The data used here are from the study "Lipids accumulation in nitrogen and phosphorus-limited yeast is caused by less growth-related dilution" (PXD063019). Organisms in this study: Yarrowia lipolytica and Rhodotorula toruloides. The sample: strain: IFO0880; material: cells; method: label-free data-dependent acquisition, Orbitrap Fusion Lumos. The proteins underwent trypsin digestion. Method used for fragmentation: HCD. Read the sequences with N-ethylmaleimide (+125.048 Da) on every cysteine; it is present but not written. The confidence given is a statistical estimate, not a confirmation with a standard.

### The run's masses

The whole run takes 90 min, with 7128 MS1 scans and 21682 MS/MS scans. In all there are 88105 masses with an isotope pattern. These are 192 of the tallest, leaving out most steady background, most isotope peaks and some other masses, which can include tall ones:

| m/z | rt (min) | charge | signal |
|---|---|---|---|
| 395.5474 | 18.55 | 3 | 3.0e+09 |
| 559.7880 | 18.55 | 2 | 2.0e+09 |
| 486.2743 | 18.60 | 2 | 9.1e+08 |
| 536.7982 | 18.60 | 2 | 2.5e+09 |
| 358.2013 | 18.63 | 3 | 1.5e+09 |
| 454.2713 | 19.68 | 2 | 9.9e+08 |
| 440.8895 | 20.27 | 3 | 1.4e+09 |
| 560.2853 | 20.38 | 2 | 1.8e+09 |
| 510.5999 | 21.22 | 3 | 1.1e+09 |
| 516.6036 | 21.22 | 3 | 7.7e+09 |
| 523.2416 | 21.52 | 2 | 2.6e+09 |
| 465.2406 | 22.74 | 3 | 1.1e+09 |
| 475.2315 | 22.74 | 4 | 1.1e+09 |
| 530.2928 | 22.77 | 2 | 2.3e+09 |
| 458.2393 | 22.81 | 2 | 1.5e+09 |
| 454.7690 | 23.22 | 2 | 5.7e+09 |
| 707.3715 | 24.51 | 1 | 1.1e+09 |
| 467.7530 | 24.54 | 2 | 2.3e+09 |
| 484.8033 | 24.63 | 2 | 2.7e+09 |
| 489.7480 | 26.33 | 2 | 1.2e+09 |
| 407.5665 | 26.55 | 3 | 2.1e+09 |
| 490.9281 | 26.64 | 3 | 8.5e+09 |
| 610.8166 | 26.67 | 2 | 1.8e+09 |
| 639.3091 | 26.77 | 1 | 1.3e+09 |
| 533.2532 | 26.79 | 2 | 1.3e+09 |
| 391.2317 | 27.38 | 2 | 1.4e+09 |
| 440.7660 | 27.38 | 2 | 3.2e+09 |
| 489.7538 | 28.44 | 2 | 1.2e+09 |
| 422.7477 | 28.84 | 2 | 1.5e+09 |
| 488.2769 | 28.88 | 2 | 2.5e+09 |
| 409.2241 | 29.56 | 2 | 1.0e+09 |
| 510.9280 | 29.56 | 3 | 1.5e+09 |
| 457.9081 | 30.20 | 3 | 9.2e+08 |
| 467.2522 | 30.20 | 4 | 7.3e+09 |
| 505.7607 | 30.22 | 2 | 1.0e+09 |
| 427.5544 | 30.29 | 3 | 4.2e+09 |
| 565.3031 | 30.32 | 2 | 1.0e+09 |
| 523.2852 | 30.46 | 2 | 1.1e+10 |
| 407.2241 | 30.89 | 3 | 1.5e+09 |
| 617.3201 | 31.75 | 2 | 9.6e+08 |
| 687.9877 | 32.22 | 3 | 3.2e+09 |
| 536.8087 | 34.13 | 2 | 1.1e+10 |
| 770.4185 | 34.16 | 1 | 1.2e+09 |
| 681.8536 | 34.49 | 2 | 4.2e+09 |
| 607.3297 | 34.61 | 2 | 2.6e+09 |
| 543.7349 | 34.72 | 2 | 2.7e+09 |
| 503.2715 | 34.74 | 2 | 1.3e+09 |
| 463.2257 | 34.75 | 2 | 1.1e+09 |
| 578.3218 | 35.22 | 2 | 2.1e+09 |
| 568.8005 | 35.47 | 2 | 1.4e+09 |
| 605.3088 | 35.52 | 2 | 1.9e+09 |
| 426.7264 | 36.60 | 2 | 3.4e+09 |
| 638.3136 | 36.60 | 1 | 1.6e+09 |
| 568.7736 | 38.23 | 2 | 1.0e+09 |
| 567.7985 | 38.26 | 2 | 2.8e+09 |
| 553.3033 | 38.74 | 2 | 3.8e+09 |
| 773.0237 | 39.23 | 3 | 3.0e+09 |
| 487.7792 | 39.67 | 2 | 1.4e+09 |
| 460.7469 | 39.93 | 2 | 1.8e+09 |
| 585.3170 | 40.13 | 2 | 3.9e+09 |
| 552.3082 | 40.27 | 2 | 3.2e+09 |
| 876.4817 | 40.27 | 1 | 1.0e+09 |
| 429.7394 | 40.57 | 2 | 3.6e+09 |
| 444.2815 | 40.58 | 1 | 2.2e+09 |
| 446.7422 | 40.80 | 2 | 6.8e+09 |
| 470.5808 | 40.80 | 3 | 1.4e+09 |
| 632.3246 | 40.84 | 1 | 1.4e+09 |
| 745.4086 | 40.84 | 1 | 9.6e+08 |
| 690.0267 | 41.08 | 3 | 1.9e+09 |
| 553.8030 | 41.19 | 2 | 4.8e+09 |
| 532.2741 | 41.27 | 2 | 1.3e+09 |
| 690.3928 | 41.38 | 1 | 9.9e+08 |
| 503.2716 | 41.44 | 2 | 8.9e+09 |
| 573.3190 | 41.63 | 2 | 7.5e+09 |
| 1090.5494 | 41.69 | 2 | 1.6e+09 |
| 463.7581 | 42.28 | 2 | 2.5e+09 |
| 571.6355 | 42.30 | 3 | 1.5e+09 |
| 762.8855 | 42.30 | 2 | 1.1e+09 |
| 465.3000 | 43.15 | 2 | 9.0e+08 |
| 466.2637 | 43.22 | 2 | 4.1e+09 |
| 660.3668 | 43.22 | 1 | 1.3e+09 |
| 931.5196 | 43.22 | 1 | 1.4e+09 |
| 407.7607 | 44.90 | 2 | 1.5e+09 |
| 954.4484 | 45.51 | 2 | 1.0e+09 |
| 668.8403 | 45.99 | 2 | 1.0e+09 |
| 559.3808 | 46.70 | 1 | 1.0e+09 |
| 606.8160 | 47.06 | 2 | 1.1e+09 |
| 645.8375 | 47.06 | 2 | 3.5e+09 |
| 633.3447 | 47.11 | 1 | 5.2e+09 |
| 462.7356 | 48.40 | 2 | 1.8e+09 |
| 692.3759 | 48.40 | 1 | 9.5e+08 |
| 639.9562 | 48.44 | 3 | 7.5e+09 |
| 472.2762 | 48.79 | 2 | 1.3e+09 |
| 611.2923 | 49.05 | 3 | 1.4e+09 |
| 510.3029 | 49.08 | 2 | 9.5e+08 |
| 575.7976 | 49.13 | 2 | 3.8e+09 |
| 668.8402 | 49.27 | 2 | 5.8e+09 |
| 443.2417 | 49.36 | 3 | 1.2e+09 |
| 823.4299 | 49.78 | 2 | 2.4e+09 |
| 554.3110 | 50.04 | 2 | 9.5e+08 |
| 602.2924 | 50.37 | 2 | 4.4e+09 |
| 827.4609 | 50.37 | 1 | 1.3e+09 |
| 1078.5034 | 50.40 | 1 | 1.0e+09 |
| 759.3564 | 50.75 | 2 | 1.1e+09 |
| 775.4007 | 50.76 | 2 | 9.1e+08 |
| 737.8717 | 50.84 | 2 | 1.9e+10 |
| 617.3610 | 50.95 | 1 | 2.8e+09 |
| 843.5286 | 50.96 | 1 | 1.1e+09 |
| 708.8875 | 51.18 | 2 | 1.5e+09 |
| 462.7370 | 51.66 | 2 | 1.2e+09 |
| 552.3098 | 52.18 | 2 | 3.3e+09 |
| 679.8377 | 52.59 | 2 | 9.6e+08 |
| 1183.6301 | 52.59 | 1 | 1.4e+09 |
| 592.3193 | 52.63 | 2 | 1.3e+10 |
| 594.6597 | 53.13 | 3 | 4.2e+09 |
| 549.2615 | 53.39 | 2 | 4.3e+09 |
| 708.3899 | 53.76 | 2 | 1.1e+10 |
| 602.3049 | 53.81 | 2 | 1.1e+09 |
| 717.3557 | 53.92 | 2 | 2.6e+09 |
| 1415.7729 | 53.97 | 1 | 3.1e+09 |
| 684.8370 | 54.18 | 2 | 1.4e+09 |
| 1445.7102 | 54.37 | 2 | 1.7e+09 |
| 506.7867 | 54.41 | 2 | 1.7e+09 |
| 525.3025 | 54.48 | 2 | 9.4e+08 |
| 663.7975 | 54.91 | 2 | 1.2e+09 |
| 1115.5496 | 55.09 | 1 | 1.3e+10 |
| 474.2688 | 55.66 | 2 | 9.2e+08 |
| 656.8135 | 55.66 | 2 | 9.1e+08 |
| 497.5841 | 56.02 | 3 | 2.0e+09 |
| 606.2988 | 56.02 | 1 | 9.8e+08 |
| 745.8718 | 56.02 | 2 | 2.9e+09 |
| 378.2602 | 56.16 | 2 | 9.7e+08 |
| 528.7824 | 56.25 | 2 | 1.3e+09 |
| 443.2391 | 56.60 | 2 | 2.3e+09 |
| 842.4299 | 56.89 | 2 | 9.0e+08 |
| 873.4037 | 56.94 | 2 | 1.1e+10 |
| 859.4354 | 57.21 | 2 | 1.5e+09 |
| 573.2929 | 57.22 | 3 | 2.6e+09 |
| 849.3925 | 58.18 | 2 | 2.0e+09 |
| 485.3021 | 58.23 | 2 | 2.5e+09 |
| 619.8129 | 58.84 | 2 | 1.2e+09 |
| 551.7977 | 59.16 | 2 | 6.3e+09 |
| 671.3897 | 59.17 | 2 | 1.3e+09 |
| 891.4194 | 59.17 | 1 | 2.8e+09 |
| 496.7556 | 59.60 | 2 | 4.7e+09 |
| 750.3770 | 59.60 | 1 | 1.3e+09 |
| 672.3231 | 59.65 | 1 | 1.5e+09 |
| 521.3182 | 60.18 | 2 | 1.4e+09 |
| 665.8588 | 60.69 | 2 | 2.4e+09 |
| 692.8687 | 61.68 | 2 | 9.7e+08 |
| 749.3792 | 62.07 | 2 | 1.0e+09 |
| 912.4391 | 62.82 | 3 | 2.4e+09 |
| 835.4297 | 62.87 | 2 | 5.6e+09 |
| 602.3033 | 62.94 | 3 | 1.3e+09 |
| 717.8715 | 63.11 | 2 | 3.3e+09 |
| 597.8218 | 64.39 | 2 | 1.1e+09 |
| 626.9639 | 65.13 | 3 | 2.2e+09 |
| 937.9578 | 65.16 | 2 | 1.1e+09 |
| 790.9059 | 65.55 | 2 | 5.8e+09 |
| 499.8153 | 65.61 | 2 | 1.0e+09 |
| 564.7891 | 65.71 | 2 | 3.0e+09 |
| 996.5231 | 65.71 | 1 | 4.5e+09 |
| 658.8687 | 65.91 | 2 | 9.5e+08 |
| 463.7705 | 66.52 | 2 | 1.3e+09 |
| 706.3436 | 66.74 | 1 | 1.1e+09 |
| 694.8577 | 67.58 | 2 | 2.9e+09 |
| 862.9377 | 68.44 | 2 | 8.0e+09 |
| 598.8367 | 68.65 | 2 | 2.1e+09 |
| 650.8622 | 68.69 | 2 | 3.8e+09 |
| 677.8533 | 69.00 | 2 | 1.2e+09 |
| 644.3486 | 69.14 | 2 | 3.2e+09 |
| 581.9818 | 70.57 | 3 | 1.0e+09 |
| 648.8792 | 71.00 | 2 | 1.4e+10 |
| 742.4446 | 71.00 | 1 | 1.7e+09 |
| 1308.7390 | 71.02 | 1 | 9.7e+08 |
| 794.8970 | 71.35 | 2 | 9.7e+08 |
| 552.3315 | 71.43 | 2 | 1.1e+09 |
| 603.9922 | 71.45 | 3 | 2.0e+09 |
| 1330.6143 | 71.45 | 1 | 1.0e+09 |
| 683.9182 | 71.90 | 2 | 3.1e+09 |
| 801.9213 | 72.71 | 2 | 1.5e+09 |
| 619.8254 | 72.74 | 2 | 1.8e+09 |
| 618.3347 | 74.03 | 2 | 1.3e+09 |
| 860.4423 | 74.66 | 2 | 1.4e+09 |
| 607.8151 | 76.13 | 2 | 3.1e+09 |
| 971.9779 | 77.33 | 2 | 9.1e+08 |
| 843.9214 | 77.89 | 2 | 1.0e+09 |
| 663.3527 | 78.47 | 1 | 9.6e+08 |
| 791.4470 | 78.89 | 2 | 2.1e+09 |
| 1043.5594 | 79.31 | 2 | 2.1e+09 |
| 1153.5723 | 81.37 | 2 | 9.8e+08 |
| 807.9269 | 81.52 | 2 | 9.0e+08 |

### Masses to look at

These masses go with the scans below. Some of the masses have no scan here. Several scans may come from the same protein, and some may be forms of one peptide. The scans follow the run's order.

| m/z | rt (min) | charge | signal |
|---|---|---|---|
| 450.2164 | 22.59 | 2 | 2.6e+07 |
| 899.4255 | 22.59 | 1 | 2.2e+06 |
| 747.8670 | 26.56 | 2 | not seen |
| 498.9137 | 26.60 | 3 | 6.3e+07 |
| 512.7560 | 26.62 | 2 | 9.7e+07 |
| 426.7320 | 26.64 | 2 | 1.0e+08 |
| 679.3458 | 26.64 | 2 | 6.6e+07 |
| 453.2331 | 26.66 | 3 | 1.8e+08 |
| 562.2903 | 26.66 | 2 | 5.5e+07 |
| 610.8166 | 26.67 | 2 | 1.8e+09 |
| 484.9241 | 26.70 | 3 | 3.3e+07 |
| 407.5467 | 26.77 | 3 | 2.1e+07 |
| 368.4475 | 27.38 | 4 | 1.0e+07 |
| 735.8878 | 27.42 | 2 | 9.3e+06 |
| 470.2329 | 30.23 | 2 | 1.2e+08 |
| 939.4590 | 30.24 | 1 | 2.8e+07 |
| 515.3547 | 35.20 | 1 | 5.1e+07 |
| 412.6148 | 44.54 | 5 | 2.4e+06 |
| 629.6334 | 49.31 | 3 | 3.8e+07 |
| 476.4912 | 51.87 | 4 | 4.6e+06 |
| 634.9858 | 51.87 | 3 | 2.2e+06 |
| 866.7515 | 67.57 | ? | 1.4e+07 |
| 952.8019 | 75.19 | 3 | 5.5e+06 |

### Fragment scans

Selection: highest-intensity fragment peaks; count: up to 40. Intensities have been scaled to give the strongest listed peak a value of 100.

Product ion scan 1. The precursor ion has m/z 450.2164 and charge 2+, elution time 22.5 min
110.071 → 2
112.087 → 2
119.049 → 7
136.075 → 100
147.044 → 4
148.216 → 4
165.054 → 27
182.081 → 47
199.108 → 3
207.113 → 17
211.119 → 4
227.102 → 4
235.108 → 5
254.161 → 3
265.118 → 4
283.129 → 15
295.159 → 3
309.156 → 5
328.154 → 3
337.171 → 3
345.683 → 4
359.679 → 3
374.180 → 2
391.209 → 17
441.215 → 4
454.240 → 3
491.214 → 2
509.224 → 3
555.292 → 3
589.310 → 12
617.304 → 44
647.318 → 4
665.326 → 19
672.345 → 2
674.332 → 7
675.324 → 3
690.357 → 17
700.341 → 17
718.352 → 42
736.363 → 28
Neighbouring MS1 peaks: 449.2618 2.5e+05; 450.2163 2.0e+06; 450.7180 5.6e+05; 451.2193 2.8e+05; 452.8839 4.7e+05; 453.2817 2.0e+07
Putative IDs:
#1 YARPETY	very strong, 98%
Protein: BY PROTMAP: gi|472582581|gb|EMS20259.1| pentatricopeptide repeat protein [Rhodosporidium toruloides NP11] (FGENESH: predicted gene_5.372, A0A0K3CIC4)
Fragment matches: {"imm(R-NH3)": 112.09, "imm(Y)": 136.08, "y1": 182.08, "int(PE-CO)": 199.11, "a2": 207.11, "int(PE)": 227.10, "b2": 235.11, "int(RP)": 254.16, "y2-H2O": 265.12, "y2": 283.13, "b5 2+": 309.16, "b6 2+": 359.68, "b3-NH3": 374.18, "b3": 391.21, "p-H2O 2+": 441.22, "int(ARPE)": 454.24, "y4-H2O": 491.21, "y4": 509.22, "a5": 589.31, "b5": 617.30, "y5-H2O": 647.32, "y5": 665.33, "a6": 690.36, "b6-H2O": 700.34, "b6": 718.35, "y6": 736.36}

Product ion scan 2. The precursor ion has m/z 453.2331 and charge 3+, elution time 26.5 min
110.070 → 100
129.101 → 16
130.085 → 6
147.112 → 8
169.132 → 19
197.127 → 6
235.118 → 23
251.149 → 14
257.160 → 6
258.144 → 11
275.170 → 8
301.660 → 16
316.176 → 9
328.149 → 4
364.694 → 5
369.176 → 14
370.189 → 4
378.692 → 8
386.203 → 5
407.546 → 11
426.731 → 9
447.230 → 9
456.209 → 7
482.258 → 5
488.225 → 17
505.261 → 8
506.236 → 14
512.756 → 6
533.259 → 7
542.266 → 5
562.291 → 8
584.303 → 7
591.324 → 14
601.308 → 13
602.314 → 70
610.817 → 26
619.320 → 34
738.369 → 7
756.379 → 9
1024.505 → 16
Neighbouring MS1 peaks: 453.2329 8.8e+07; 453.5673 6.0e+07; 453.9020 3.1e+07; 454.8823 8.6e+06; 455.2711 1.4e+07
Putative IDs:
#1 HPVGDLHPTEQK	very strong, 99%
Protein: malate dehydrogenase (FGENESH: predicted gene_15.109, A0A0K3CQJ5)
Fragment matches: {"imm(H)": 110.07, "y1-H2O": 129.10, "y1-NH3": 130.09, "y1": 147.11, "int(PV-CO)": 169.13, "int(PV)": 197.13, "b2": 235.12, "int(LH)": 251.15, "y2-H2O": 257.16, "y2-NH3": 258.14, "y2": 275.17, "y5 2+": 301.66, "b3-H2O": 316.18, "int(PTE)": 328.15, "int(PVGD)": 369.18, "y6 2+": 370.19, "b7 2+": 378.69, "y3-H2O": 386.20, "y11 3+": 407.55, "y7 2+": 426.73, "p-H2O 3+": 447.23, "int(PTEQ)": 456.21, "int(PVGDL)": 482.26, "b5-H2O": 488.23, "y4": 505.26, "b5": 506.24, "y9 2+": 512.76, "b10-H2O 2+": 533.26, "b10 2+": 542.27, "y10 2+": 562.29, "y5-H2O": 584.30, "a6": 591.32, "b6-H2O": 601.31, "y5": 602.31, "y11 2+": 610.82, "b6": 619.32, "b7-H2O": 738.37, "b7": 756.38, "y9": 1024.51}

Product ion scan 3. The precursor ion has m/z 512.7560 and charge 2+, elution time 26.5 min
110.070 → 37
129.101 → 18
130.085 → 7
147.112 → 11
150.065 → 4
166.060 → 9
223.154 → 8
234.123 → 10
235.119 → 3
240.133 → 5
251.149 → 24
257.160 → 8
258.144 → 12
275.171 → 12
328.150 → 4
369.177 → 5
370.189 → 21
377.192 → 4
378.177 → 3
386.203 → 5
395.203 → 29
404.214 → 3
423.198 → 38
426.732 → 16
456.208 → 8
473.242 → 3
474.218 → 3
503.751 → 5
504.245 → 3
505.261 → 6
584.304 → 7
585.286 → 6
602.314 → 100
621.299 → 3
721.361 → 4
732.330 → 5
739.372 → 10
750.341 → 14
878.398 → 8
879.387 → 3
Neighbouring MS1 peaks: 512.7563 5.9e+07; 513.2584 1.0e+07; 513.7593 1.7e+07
Compared with scan 2, this peptide measures about 333.18 Da lighter. The two peak together, so the shorter may have broken off the longer in the ion source. Recurring here: that scan's y1, y2, y4, y5, y6 2+ and y7 2+. Shifted by that mass: scan 2's b7 to 423.20 (b4 here).
Putative IDs:
#1 GDLHPTEQK	very strong, 99%
Protein: malate dehydrogenase (FGENESH: predicted gene_15.109, A0A0K3CQJ5)
Fragment matches: {"imm(H)": 110.07, "y1-H2O": 129.10, "y1-NH3": 130.09, "y1": 147.11, "int(LH-CO)": 223.15, "int(HP)": 235.12, "int(LH)": 251.15, "y2-H2O": 257.16, "a3": 258.14, "y2": 275.17, "int(PTE)": 328.15, "y6 2+": 370.19, "y3-H2O": 386.20, "a4": 395.20, "y3": 404.21, "b4": 423.20, "y7 2+": 426.73, "int(PTEQ)": 456.21, "p-H2O 2+": 503.75, "p-NH3 2+": 504.25, "y4": 505.26, "y5-H2O": 584.30, "y5-NH3": 585.29, "y5": 602.31, "b6": 621.30, "y6-H2O": 721.36, "b7-H2O": 732.33, "y6": 739.37, "b7": 750.34, "b8": 878.40}

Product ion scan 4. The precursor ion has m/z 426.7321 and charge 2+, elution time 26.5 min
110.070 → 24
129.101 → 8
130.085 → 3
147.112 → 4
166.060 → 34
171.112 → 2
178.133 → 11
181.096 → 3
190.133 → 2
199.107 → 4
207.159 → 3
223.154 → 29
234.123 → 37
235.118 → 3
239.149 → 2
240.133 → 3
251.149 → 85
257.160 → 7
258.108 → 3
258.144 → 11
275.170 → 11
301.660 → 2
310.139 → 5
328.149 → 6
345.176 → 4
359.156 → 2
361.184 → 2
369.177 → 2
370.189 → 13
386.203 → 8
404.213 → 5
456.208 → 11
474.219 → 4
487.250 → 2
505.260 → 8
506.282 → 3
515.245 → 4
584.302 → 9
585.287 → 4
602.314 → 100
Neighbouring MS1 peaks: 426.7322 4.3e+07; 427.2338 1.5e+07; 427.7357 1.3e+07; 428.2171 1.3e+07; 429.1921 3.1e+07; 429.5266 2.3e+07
Relative to scan 3, the neutral mass is about 172.05 Da lighter. The two peak together, so the shorter may have broken off the longer in the ion source. The peaks in common include that scan's y1, y2, y3, y4, y5 and y6 2+. Shifted by that mass: that scan's b4 to 251.15 (b2 here).
Putative IDs:
#1 LHPTEQK	very strong, 99%
Protein: malate dehydrogenase (FGENESH: predicted gene_15.109, A0A0K3CQJ5)
Fragment matches: {"imm(H)": 110.07, "y1-H2O": 129.10, "y1-NH3": 130.09, "y1": 147.11, "int(PT-CO)": 171.11, "int(PT-H2O)": 181.10, "int(PT)": 199.11, "a2": 223.15, "int(HP)": 235.12, "b2": 251.15, "y2-H2O": 257.16, "int(EQ)": 258.11, "y2-NH3": 258.14, "y2": 275.17, "y5 2+": 301.66, "int(PTE-H2O)": 310.14, "int(PTE)": 328.15, "int(TEQ)": 359.16, "y6-H2O 2+": 361.18, "y6 2+": 370.19, "y3-H2O": 386.20, "y3": 404.21, "int(PTEQ)": 456.21, "y4-H2O": 487.25, "y4": 505.26, "y5-H2O": 584.30, "y5-NH3": 585.29, "y5": 602.31}

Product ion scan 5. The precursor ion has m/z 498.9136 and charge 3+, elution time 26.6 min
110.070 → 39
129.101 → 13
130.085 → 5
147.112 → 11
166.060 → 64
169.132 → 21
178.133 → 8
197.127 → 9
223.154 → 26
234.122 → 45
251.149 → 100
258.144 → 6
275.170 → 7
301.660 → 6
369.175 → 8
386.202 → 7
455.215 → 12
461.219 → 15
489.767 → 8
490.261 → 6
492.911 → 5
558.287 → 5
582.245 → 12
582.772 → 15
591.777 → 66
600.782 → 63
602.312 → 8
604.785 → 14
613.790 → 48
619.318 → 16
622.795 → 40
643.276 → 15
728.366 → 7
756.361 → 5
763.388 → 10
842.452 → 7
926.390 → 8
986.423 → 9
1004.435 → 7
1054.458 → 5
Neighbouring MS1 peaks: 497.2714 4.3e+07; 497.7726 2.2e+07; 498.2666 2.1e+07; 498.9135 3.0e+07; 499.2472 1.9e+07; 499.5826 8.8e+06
Against scan 2, the neutral mass is about 137.04 Da heavier. The peaks in common include scan 2's y1, y2, y5 and y5 2+. Shifted by that mass: that scan's b5 to 643.28 (b6 here), b6 to 756.36 (b7 here).
Putative IDs:
#1 IHPVGDLHPTEQK plus an aluminium ion in place of three protons (+23.958 Da), site not determined	strong, 90%
Protein: malate dehydrogenase (FGENESH: predicted gene_15.109, A0A0K3CQJ5)
Fragment matches: {"imm(H)": 110.07, "y1-H2O": 129.10, "y1-NH3": 130.09, "y1": 147.11, "int(PV-CO)": 169.13, "int(PV)": 197.13, "a2": 223.15, "b2": 251.15, "y2-NH3": 258.14, "y2": 275.17, "y5 2+": 301.66, "y3-H2O": 386.20, "y12 3+": 461.22, "p-H2O 3+": 492.91, "y5": 602.31, "y11-H2O 2+": 613.79, "y11 2+": 622.80, "b6": 643.28, "a7": 728.37, "b7": 756.36}

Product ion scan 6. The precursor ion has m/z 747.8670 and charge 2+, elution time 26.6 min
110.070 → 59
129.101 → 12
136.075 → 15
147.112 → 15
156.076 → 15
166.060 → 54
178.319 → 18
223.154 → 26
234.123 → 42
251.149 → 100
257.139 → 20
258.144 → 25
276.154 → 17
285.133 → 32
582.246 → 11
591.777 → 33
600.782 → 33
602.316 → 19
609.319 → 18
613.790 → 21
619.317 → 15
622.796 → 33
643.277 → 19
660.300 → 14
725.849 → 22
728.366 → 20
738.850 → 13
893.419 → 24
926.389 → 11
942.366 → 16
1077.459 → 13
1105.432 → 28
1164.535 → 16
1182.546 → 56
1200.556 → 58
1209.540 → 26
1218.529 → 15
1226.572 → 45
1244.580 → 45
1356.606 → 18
Putative IDs:
#1 IHPVGDLHPTEQK and an aluminium ion in place of three protons (+23.958 Da), position not fixed by the fragments	weak, 40%
Protein: malate dehydrogenase (FGENESH: predicted gene_15.109, A0A0K3CQJ5), if the peptide is right
Fragment matches: {"imm(H)": 110.07, "y1-H2O": 129.10, "y1": 147.11, "a2": 223.15, "b2": 251.15, "y2-NH3": 258.14, "y5": 602.32, "y11-H2O 2+": 613.79, "y11 2+": 622.80, "b6": 643.28, "p-H2O 2+": 738.85, "b8": 893.42, "y11-H2O": 1226.57, "y11": 1244.58}

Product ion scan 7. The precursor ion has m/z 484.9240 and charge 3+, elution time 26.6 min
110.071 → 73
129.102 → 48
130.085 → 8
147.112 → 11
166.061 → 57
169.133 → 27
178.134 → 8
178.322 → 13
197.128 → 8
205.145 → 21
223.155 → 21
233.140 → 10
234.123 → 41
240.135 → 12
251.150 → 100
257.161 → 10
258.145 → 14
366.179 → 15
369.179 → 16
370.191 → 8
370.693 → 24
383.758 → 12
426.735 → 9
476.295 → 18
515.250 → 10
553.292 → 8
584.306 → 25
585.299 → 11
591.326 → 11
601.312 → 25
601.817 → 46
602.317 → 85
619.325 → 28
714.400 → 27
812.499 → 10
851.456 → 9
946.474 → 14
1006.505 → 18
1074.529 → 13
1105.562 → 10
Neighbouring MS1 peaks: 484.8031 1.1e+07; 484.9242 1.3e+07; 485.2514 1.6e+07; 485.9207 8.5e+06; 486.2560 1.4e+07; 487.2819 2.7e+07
Compared with scan 5, this peptide measures about 41.97 Da lighter. Recurring here: that scan's b2, y1 and y5. Shifted by that mass, divided by the ion's charge: that scan's b6 to 601.31, b7 to 714.40, y11 2+ to 601.82.
Putative IDs:
#1 IHPVGD[Dehydrated]LHPTEQK	strong, 85%
Protein: malate dehydrogenase (FGENESH: predicted gene_15.109, A0A0K3CQJ5)
Fragment matches: {"imm(H)": 110.07, "y1-H2O": 129.10, "y1-NH3": 130.09, "y1": 147.11, "int(PV-CO)": 169.13, "int(PV)": 197.13, "a2": 223.16, "b2-H2O": 233.14, "b2": 251.15, "y2-H2O": 257.16, "y2-NH3": 258.15, "y6 2+": 370.19, "y7 2+": 426.74, "y10 2+": 553.29, "y5-H2O": 584.31, "y5-NH3": 585.30, "b6": 601.31, "y11 2+": 601.82, "y5": 602.32, "b7": 714.40, "b8": 851.46, "y9": 1006.51, "y10": 1105.56}

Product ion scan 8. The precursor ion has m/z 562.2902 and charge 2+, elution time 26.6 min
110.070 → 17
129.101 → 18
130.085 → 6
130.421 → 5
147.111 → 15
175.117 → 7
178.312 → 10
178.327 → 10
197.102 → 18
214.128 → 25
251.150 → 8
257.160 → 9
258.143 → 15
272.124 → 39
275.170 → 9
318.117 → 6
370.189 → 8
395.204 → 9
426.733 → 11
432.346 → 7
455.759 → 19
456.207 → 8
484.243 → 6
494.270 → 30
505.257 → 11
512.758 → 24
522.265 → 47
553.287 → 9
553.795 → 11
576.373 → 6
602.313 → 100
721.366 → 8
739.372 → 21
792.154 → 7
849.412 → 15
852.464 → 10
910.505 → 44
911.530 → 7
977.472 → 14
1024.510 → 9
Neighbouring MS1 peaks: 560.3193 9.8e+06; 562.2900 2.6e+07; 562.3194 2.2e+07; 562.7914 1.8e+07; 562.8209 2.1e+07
Compared with scan 3, the neutral mass is about 99.07 Da heavier. The two peak together, so the shorter may have broken off the longer in the ion source. Recurring here: that scan's y1, y2, y4, y5, y6, y6 2+ and y7 2+. Moved by the same mass: that scan's b4 to 522.27 (b5 here), b7 to 849.41 (b8 here), b8 to 977.47 (b9 here).
Putative IDs:
#1 VGDLHPTEQK	very strong, 99%
Protein: malate dehydrogenase (FGENESH: predicted gene_15.109, A0A0K3CQJ5)
Fragment matches: {"imm(H)": 110.07, "a2": 129.10, "y1-NH3": 130.09, "y1": 147.11, "int(LH)": 251.15, "y2-H2O": 257.16, "y2-NH3": 258.14, "b3": 272.12, "y2": 275.17, "y6 2+": 370.19, "y7 2+": 426.73, "int(PTEQ)": 456.21, "y8 2+": 484.24, "a5": 494.27, "y4": 505.26, "y9 2+": 512.76, "b5": 522.27, "p-H2O 2+": 553.29, "y5": 602.31, "y6-H2O": 721.37, "y6": 739.37, "b8": 849.41, "y7": 852.46, "b9": 977.47, "y9": 1024.51}

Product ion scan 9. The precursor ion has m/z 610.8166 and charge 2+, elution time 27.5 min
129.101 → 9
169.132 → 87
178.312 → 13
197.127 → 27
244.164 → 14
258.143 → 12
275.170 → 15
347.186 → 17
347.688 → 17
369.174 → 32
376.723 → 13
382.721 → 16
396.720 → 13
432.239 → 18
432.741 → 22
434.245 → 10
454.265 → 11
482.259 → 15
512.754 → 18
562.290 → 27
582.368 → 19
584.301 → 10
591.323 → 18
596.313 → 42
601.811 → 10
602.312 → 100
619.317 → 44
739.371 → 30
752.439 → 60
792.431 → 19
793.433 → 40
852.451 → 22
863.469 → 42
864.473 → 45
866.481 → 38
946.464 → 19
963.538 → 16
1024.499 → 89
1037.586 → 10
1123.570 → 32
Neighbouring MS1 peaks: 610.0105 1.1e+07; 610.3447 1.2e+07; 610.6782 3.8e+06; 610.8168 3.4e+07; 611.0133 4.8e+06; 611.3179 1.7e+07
Relative to scan 8, this peptide measures about 97.05 Da heavier. The two peak together, so the shorter may have broken off the longer in the ion source. The peaks in common include scan 8's y2, y5, y6, y7, y9 and y9 2+. Shifted by that mass: scan 8's b3 to 369.17 (b4 here), b5 to 619.32 (b6 here), b8 to 946.46 (b9 here).
Putative IDs:
#1 PVGDLHPTEQK	very strong, 99%
Protein: malate dehydrogenase (FGENESH: predicted gene_15.109, A0A0K3CQJ5)
Fragment matches: {"y1-H2O": 129.10, "a2": 169.13, "b2": 197.13, "y2-NH3": 258.14, "y2": 275.17, "b4": 369.17, "a5": 454.27, "b5": 482.26, "y9 2+": 512.75, "y10 2+": 562.29, "y5-H2O": 584.30, "a6": 591.32, "p-H2O 2+": 601.81, "y5": 602.31, "b6": 619.32, "y6": 739.37, "y7": 852.45, "b9": 946.46, "y9": 1024.50, "y10": 1123.57}

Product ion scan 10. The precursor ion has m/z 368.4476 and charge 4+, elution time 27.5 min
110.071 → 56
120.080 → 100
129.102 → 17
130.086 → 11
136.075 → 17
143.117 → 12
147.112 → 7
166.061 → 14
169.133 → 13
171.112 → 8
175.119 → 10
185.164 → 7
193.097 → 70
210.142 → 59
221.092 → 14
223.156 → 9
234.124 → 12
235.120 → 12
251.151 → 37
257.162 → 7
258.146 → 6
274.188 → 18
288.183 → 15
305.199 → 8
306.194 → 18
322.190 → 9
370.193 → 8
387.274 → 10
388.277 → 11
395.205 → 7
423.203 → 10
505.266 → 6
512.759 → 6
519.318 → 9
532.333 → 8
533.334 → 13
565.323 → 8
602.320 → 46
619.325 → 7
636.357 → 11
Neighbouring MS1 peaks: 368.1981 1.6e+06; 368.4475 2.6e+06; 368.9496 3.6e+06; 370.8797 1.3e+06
Compared with scan 7, the neutral mass is about 18.01 Da heavier. Recurring here: that scan's b2, y1, y5 and y6 2+. Moved by the same mass: that scan's b6 to 619.33.
Putative IDs:
#1 IHPVGDLHPTEQK	very strong, 99%
Protein: malate dehydrogenase (FGENESH: predicted gene_15.109, A0A0K3CQJ5)
Fragment matches: {"imm(H)": 110.07, "y1-H2O": 129.10, "y1-NH3": 130.09, "y1": 147.11, "a2": 223.16, "b2": 251.15, "y2-H2O": 257.16, "y2-NH3": 258.15, "y6 2+": 370.19, "int(GDLH)": 423.20, "y4": 505.27, "y9 2+": 512.76, "y5": 602.32, "b6": 619.33}

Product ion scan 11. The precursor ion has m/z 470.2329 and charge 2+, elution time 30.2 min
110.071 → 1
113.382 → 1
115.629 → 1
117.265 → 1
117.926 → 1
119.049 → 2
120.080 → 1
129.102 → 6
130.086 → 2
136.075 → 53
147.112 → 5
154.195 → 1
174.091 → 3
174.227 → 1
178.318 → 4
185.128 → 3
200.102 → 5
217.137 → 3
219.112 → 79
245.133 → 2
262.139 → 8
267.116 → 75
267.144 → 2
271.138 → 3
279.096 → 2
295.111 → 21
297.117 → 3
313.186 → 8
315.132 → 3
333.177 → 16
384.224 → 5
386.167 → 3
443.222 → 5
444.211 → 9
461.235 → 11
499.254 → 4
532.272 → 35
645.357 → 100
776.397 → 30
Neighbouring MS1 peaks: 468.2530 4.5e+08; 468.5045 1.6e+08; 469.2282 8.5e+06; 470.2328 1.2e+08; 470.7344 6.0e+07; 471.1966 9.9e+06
Putative IDs:
#1 YMLAQADK	very strong, 99%
Protein: BY PROTMAP: gi|472582581|gb|EMS20259.1| pentatricopeptide repeat protein [Rhodosporidium toruloides NP11] (FGENESH: predicted gene_5.372, A0A0K3CIC4)
Fragment matches: {"y1-H2O": 129.10, "y1-NH3": 130.09, "imm(Y)": 136.08, "y1": 147.11, "int(LA)": 185.13, "int(AQ)": 200.10, "int(ML-CO)": 217.14, "int(ML)": 245.13, "y2": 262.14, "a2": 267.12, "int(AQA)": 271.14, "b2": 295.11, "int(LAQ)": 313.19, "int(QAD)": 315.13, "y3": 333.18, "int(LAQA)": 384.22, "int(AQAD)": 386.17, "y4-H2O": 443.22, "y4-NH3": 444.21, "y4": 461.24, "y5": 532.27, "y6": 645.36, "y7": 776.40}

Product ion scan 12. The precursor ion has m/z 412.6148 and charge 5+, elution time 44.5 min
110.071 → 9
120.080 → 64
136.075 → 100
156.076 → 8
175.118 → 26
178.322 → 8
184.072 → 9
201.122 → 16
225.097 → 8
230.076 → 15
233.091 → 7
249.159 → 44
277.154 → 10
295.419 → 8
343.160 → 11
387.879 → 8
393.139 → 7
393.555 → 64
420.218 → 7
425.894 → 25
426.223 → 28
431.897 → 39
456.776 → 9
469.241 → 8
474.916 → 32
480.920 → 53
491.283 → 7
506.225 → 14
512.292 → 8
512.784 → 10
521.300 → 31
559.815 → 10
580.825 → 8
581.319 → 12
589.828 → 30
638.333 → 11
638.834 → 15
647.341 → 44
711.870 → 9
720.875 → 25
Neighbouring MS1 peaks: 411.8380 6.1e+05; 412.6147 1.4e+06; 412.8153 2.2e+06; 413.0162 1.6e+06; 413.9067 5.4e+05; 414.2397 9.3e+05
Putative IDs:
#1 LYNDLFDHEQLRPSRR	very strong, 98%
Protein: BY PROTMAP: gi|472582581|gb|EMS20259.1| pentatricopeptide repeat protein [Rhodosporidium toruloides NP11] (FGENESH: predicted gene_5.372, A0A0K3CIC4)
Fragment matches: {"imm(H)": 110.07, "imm(F)": 120.08, "imm(Y)": 136.08, "y1": 175.12, "int(ND)": 230.08, "a2": 249.16, "b2": 277.15, "int(NDL)": 343.16, "int(YND)": 393.14, "y9 3+": 393.56, "y10 3+": 431.90, "y7 2+": 456.78, "y11 3+": 480.92, "b4": 506.23, "y8-H2O 2+": 512.29, "y8-NH3 2+": 512.78, "y8 2+": 521.30, "y9-H2O 2+": 580.83, "y9-NH3 2+": 581.32, "y9 2+": 589.83, "y10-H2O 2+": 638.33, "y10-NH3 2+": 638.83, "y10 2+": 647.34, "y11-H2O 2+": 711.87, "y11 2+": 720.88}

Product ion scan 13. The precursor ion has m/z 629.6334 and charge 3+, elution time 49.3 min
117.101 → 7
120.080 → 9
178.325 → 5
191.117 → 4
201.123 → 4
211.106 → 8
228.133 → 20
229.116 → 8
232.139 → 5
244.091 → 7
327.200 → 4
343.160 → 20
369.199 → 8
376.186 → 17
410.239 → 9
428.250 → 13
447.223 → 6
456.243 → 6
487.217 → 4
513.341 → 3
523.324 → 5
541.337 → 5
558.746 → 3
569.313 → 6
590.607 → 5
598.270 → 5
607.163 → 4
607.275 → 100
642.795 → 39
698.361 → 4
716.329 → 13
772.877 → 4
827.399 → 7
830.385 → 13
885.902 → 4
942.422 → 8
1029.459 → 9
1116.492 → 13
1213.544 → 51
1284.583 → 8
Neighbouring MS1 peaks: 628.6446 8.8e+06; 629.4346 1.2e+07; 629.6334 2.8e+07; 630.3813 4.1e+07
Putative IDs:
#1 VQDLFAPSSDEESLHGR	very strong, 99%
Protein: PB1 domain-containing protein (AAT19DRAFT_8772, A0A2T0AI84)
Fragment matches: {"imm(F)": 120.08, "int(SL)": 201.12, "b2-NH3": 211.11, "b2": 228.13, "int(DL)": 229.12, "y2": 232.14, "int(QD)": 244.09, "b3": 343.16, "y3": 369.20, "int(DLF)": 376.19, "a4": 428.25, "int(DLFA)": 447.22, "b4": 456.24, "y10 2+": 558.75, "y5": 569.31, "y11-H2O 2+": 598.27, "y11 2+": 607.28, "y12 2+": 642.80, "y6": 698.36, "y13 2+": 716.33, "y14 2+": 772.88, "y7": 827.40, "y15 2+": 830.39, "y16-NH3 2+": 885.90, "y8": 942.42, "y9": 1029.46, "y10": 1116.49, "y11": 1213.54, "y12": 1284.58}

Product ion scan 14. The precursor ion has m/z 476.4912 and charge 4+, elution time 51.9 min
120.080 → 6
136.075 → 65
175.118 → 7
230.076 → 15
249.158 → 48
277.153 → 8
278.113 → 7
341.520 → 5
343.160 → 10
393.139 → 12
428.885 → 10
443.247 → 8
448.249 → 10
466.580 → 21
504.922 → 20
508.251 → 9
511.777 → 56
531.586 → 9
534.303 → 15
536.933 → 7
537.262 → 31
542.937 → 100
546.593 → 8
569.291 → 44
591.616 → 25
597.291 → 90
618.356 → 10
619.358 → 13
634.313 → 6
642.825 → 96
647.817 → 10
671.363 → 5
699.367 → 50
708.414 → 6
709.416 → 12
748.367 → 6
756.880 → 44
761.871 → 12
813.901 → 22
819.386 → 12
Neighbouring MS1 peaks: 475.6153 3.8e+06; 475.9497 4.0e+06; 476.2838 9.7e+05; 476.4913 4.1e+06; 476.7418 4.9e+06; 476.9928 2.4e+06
Compared with scan 12, this peptide measures about 156.10 Da lighter. The peaks in common include that scan's b2 and y1. Moved by the same mass, divided by the ion's charge: that scan's y8 2+ to 443.25 (y7 2+ here), y9 2+ to 511.78 (y8 2+ here), y9 3+ to 341.52 (y8 3+ here), y10 2+ to 569.29 (y9 2+ here), y11 2+ to 642.83 (y10 2+ here).
Putative IDs:
#1 LYNDLFDHEQLRPSR	very strong, 99%
Protein: BY PROTMAP: gi|472582581|gb|EMS20259.1| pentatricopeptide repeat protein [Rhodosporidium toruloides NP11] (FGENESH: predicted gene_5.372, A0A0K3CIC4)
Fragment matches: {"imm(F)": 120.08, "imm(Y)": 136.08, "y1": 175.12, "int(ND)": 230.08, "a2": 249.16, "b2": 277.15, "int(YN)": 278.11, "y8 3+": 341.52, "int(NDL)": 343.16, "int(YND)": 393.14, "y10 3+": 428.89, "y7 2+": 443.25, "y11 3+": 466.58, "y12 3+": 504.92, "int(HEQL)": 508.25, "y8 2+": 511.78, "y13 3+": 542.94, "y9 2+": 569.29, "y14 3+": 597.29, "y10-NH3 2+": 634.31, "y10 2+": 642.83, "y11 2+": 699.37, "b6-H2O": 748.37, "y12 2+": 756.88, "y13 2+": 813.90}

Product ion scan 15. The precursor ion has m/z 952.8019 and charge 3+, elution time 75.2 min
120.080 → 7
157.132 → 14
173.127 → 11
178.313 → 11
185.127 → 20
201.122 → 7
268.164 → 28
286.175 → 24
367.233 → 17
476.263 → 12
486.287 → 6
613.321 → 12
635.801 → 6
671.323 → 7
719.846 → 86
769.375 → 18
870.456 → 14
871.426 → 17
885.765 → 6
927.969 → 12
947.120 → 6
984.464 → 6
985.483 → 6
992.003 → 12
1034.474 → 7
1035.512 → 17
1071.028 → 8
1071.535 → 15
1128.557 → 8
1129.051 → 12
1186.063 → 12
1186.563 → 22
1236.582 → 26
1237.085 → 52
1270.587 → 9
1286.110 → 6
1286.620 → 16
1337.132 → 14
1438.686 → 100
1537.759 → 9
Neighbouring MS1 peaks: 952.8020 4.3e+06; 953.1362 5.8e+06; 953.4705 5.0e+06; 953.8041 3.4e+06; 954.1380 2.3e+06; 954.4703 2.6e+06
Putative IDs:
#1 ALTVTDDASGALGFVPAGNNDSAVHGLMR	very strong, 99%
Protein: BY PROTMAP: gi|472582581|gb|EMS20259.1| pentatricopeptide repeat protein [Rhodosporidium toruloides NP11] (FGENESH: predicted gene_5.372, A0A0K3CIC4)
Fragment matches: {"imm(F)": 120.08, "a2": 157.13, "int(TV-CO)": 173.13, "b2": 185.13, "int(TV)": 201.12, "b3-H2O": 268.16, "b3": 286.18, "b4-H2O": 367.23, "y4": 476.26, "b5": 486.29, "y5": 613.32, "y12 2+": 635.80, "y13 2+": 671.32, "y14 2+": 719.85, "y15 2+": 769.38, "y8": 870.46, "y17 2+": 871.43, "y18 2+": 927.97, "p-NH3 3+": 947.12, "b11-H2O": 984.46, "y9": 985.48, "y20 2+": 992.00, "y21 2+": 1035.51, "y22 2+": 1071.03, "y22 2+ iso1": 1071.54, "y23 2+": 1128.56, "y23 2+ iso1": 1129.05, "y24 2+": 1186.06, "y24 2+ iso1": 1186.56, "y25 2+": 1236.58, "y25 2+ iso1": 1237.09, "y12": 1270.59, "y26 2+": 1286.11, "y26 2+ iso1": 1286.62, "y14": 1438.69, "y15": 1537.76}

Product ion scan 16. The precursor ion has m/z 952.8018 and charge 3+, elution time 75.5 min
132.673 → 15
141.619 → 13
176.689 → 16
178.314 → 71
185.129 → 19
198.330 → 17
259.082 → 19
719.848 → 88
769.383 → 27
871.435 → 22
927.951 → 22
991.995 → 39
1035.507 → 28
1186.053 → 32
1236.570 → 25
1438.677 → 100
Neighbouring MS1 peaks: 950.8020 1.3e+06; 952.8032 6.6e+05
Same precursor as scan 15 and at about the same time. Recurring here: scan 15's y14 2+, y15 2+, y17 2+, y18 2+, y20 2+, y21 2+, y24 2+ and y25 2+.
Putative IDs:
#1 ALTVTDDASGALGFVPAGNNDSAVHGLMR	strong, 90%
Protein: BY PROTMAP: gi|472582581|gb|EMS20259.1| pentatricopeptide repeat protein [Rhodosporidium toruloides NP11] (FGENESH: predicted gene_5.372, A0A0K3CIC4)
Fragment matches: {"b2": 185.13, "y14 2+": 719.85, "y15 2+": 769.38, "y17 2+": 871.44, "y18 2+": 927.95, "y20 2+": 992.00, "y21 2+": 1035.51, "y24 2+": 1186.05, "y25 2+": 1236.57, "y14": 1438.68}

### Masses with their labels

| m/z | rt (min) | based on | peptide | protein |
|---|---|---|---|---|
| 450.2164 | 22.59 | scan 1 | YARPETY | BY PROTMAP: gi|472582581|gb|EMS20259.1| pentatricopeptide repeat protein [Rhodosporidium toruloides NP11] (A0A0K3CIC4) |
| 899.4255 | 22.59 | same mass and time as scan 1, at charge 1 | YARPETY | BY PROTMAP: gi|472582581|gb|EMS20259.1| pentatricopeptide repeat protein [Rhodosporidium toruloides NP11] (A0A0K3CIC4) |
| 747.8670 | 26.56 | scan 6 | IHPVGDLHPTEQK + an aluminium ion in place of three protons (+23.958 Da) (site open) (only a guess) | malate dehydrogenase (A0A0K3CQJ5), if the peptide is right |
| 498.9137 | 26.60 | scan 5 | IHPVGDLHPTEQK + an aluminium ion in place of three protons (+23.958 Da) (site open) | malate dehydrogenase (A0A0K3CQJ5) |
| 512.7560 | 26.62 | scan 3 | GDLHPTEQK | malate dehydrogenase (A0A0K3CQJ5) |
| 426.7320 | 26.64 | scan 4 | LHPTEQK | malate dehydrogenase (A0A0K3CQJ5) |
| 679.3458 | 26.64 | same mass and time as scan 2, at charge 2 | HPVGDLHPTEQK | malate dehydrogenase (A0A0K3CQJ5) |
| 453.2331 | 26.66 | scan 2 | HPVGDLHPTEQK | malate dehydrogenase (A0A0K3CQJ5) |
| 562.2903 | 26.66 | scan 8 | VGDLHPTEQK | malate dehydrogenase (A0A0K3CQJ5) |
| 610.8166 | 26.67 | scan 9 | PVGDLHPTEQK | malate dehydrogenase (A0A0K3CQJ5) |
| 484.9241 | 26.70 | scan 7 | IHPVGD[Dehydrated]LHPTEQK | malate dehydrogenase (A0A0K3CQJ5) |
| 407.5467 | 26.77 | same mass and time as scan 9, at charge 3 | PVGDLHPTEQK | malate dehydrogenase (A0A0K3CQJ5) |
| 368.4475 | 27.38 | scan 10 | IHPVGDLHPTEQK | malate dehydrogenase (A0A0K3CQJ5) |
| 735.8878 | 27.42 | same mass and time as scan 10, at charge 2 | IHPVGDLHPTEQK | malate dehydrogenase (A0A0K3CQJ5) |
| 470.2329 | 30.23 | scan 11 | YMLAQADK | BY PROTMAP: gi|472582581|gb|EMS20259.1| pentatricopeptide repeat protein [Rhodosporidium toruloides NP11] (A0A0K3CIC4) |
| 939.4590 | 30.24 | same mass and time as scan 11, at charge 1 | YMLAQADK | BY PROTMAP: gi|472582581|gb|EMS20259.1| pentatricopeptide repeat protein [Rhodosporidium toruloides NP11] (A0A0K3CIC4) |
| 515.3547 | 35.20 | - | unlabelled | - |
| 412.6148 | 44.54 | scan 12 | LYNDLFDHEQLRPSRR | BY PROTMAP: gi|472582581|gb|EMS20259.1| pentatricopeptide repeat protein [Rhodosporidium toruloides NP11] (A0A0K3CIC4) |
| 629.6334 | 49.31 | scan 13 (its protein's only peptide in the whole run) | VQDLFAPSSDEESLHGR | PB1 domain-containing protein (A0A2T0AI84) (rests on one peptide) |
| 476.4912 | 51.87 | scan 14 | LYNDLFDHEQLRPSR | BY PROTMAP: gi|472582581|gb|EMS20259.1| pentatricopeptide repeat protein [Rhodosporidium toruloides NP11] (A0A0K3CIC4) |
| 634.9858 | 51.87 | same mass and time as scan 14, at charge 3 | LYNDLFDHEQLRPSR | BY PROTMAP: gi|472582581|gb|EMS20259.1| pentatricopeptide repeat protein [Rhodosporidium toruloides NP11] (A0A0K3CIC4) |
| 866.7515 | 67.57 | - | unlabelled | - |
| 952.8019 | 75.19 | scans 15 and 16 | ALTVTDDASGALGFVPAGNNDSAVHGLMR | BY PROTMAP: gi|472582581|gb|EMS20259.1| pentatricopeptide repeat protein [Rhodosporidium toruloides NP11] (A0A0K3CIC4) |

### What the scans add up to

- Scans 1, 11, 12, 14, 15 and 16: 5 peptides of BY PROTMAP: gi|472582581|gb|EMS20259.1| pentatricopeptide repeat protein [Rhodosporidium toruloides NP11] (FGENESH: predicted gene_5.372, A0A0K3CIC4). These scans cover residues 473-488, 779-786, 908-936 and 1192-1198 of its 1658 residues.
- Scans 2, 3, 4, 5, 7, 8, 9 and 10: 6 peptides of malate dehydrogenase (FGENESH: predicted gene_15.109, A0A0K3CQJ5). These scans cover residues 2394-2406 of its 2428 residues. Scan 6 may belong here too.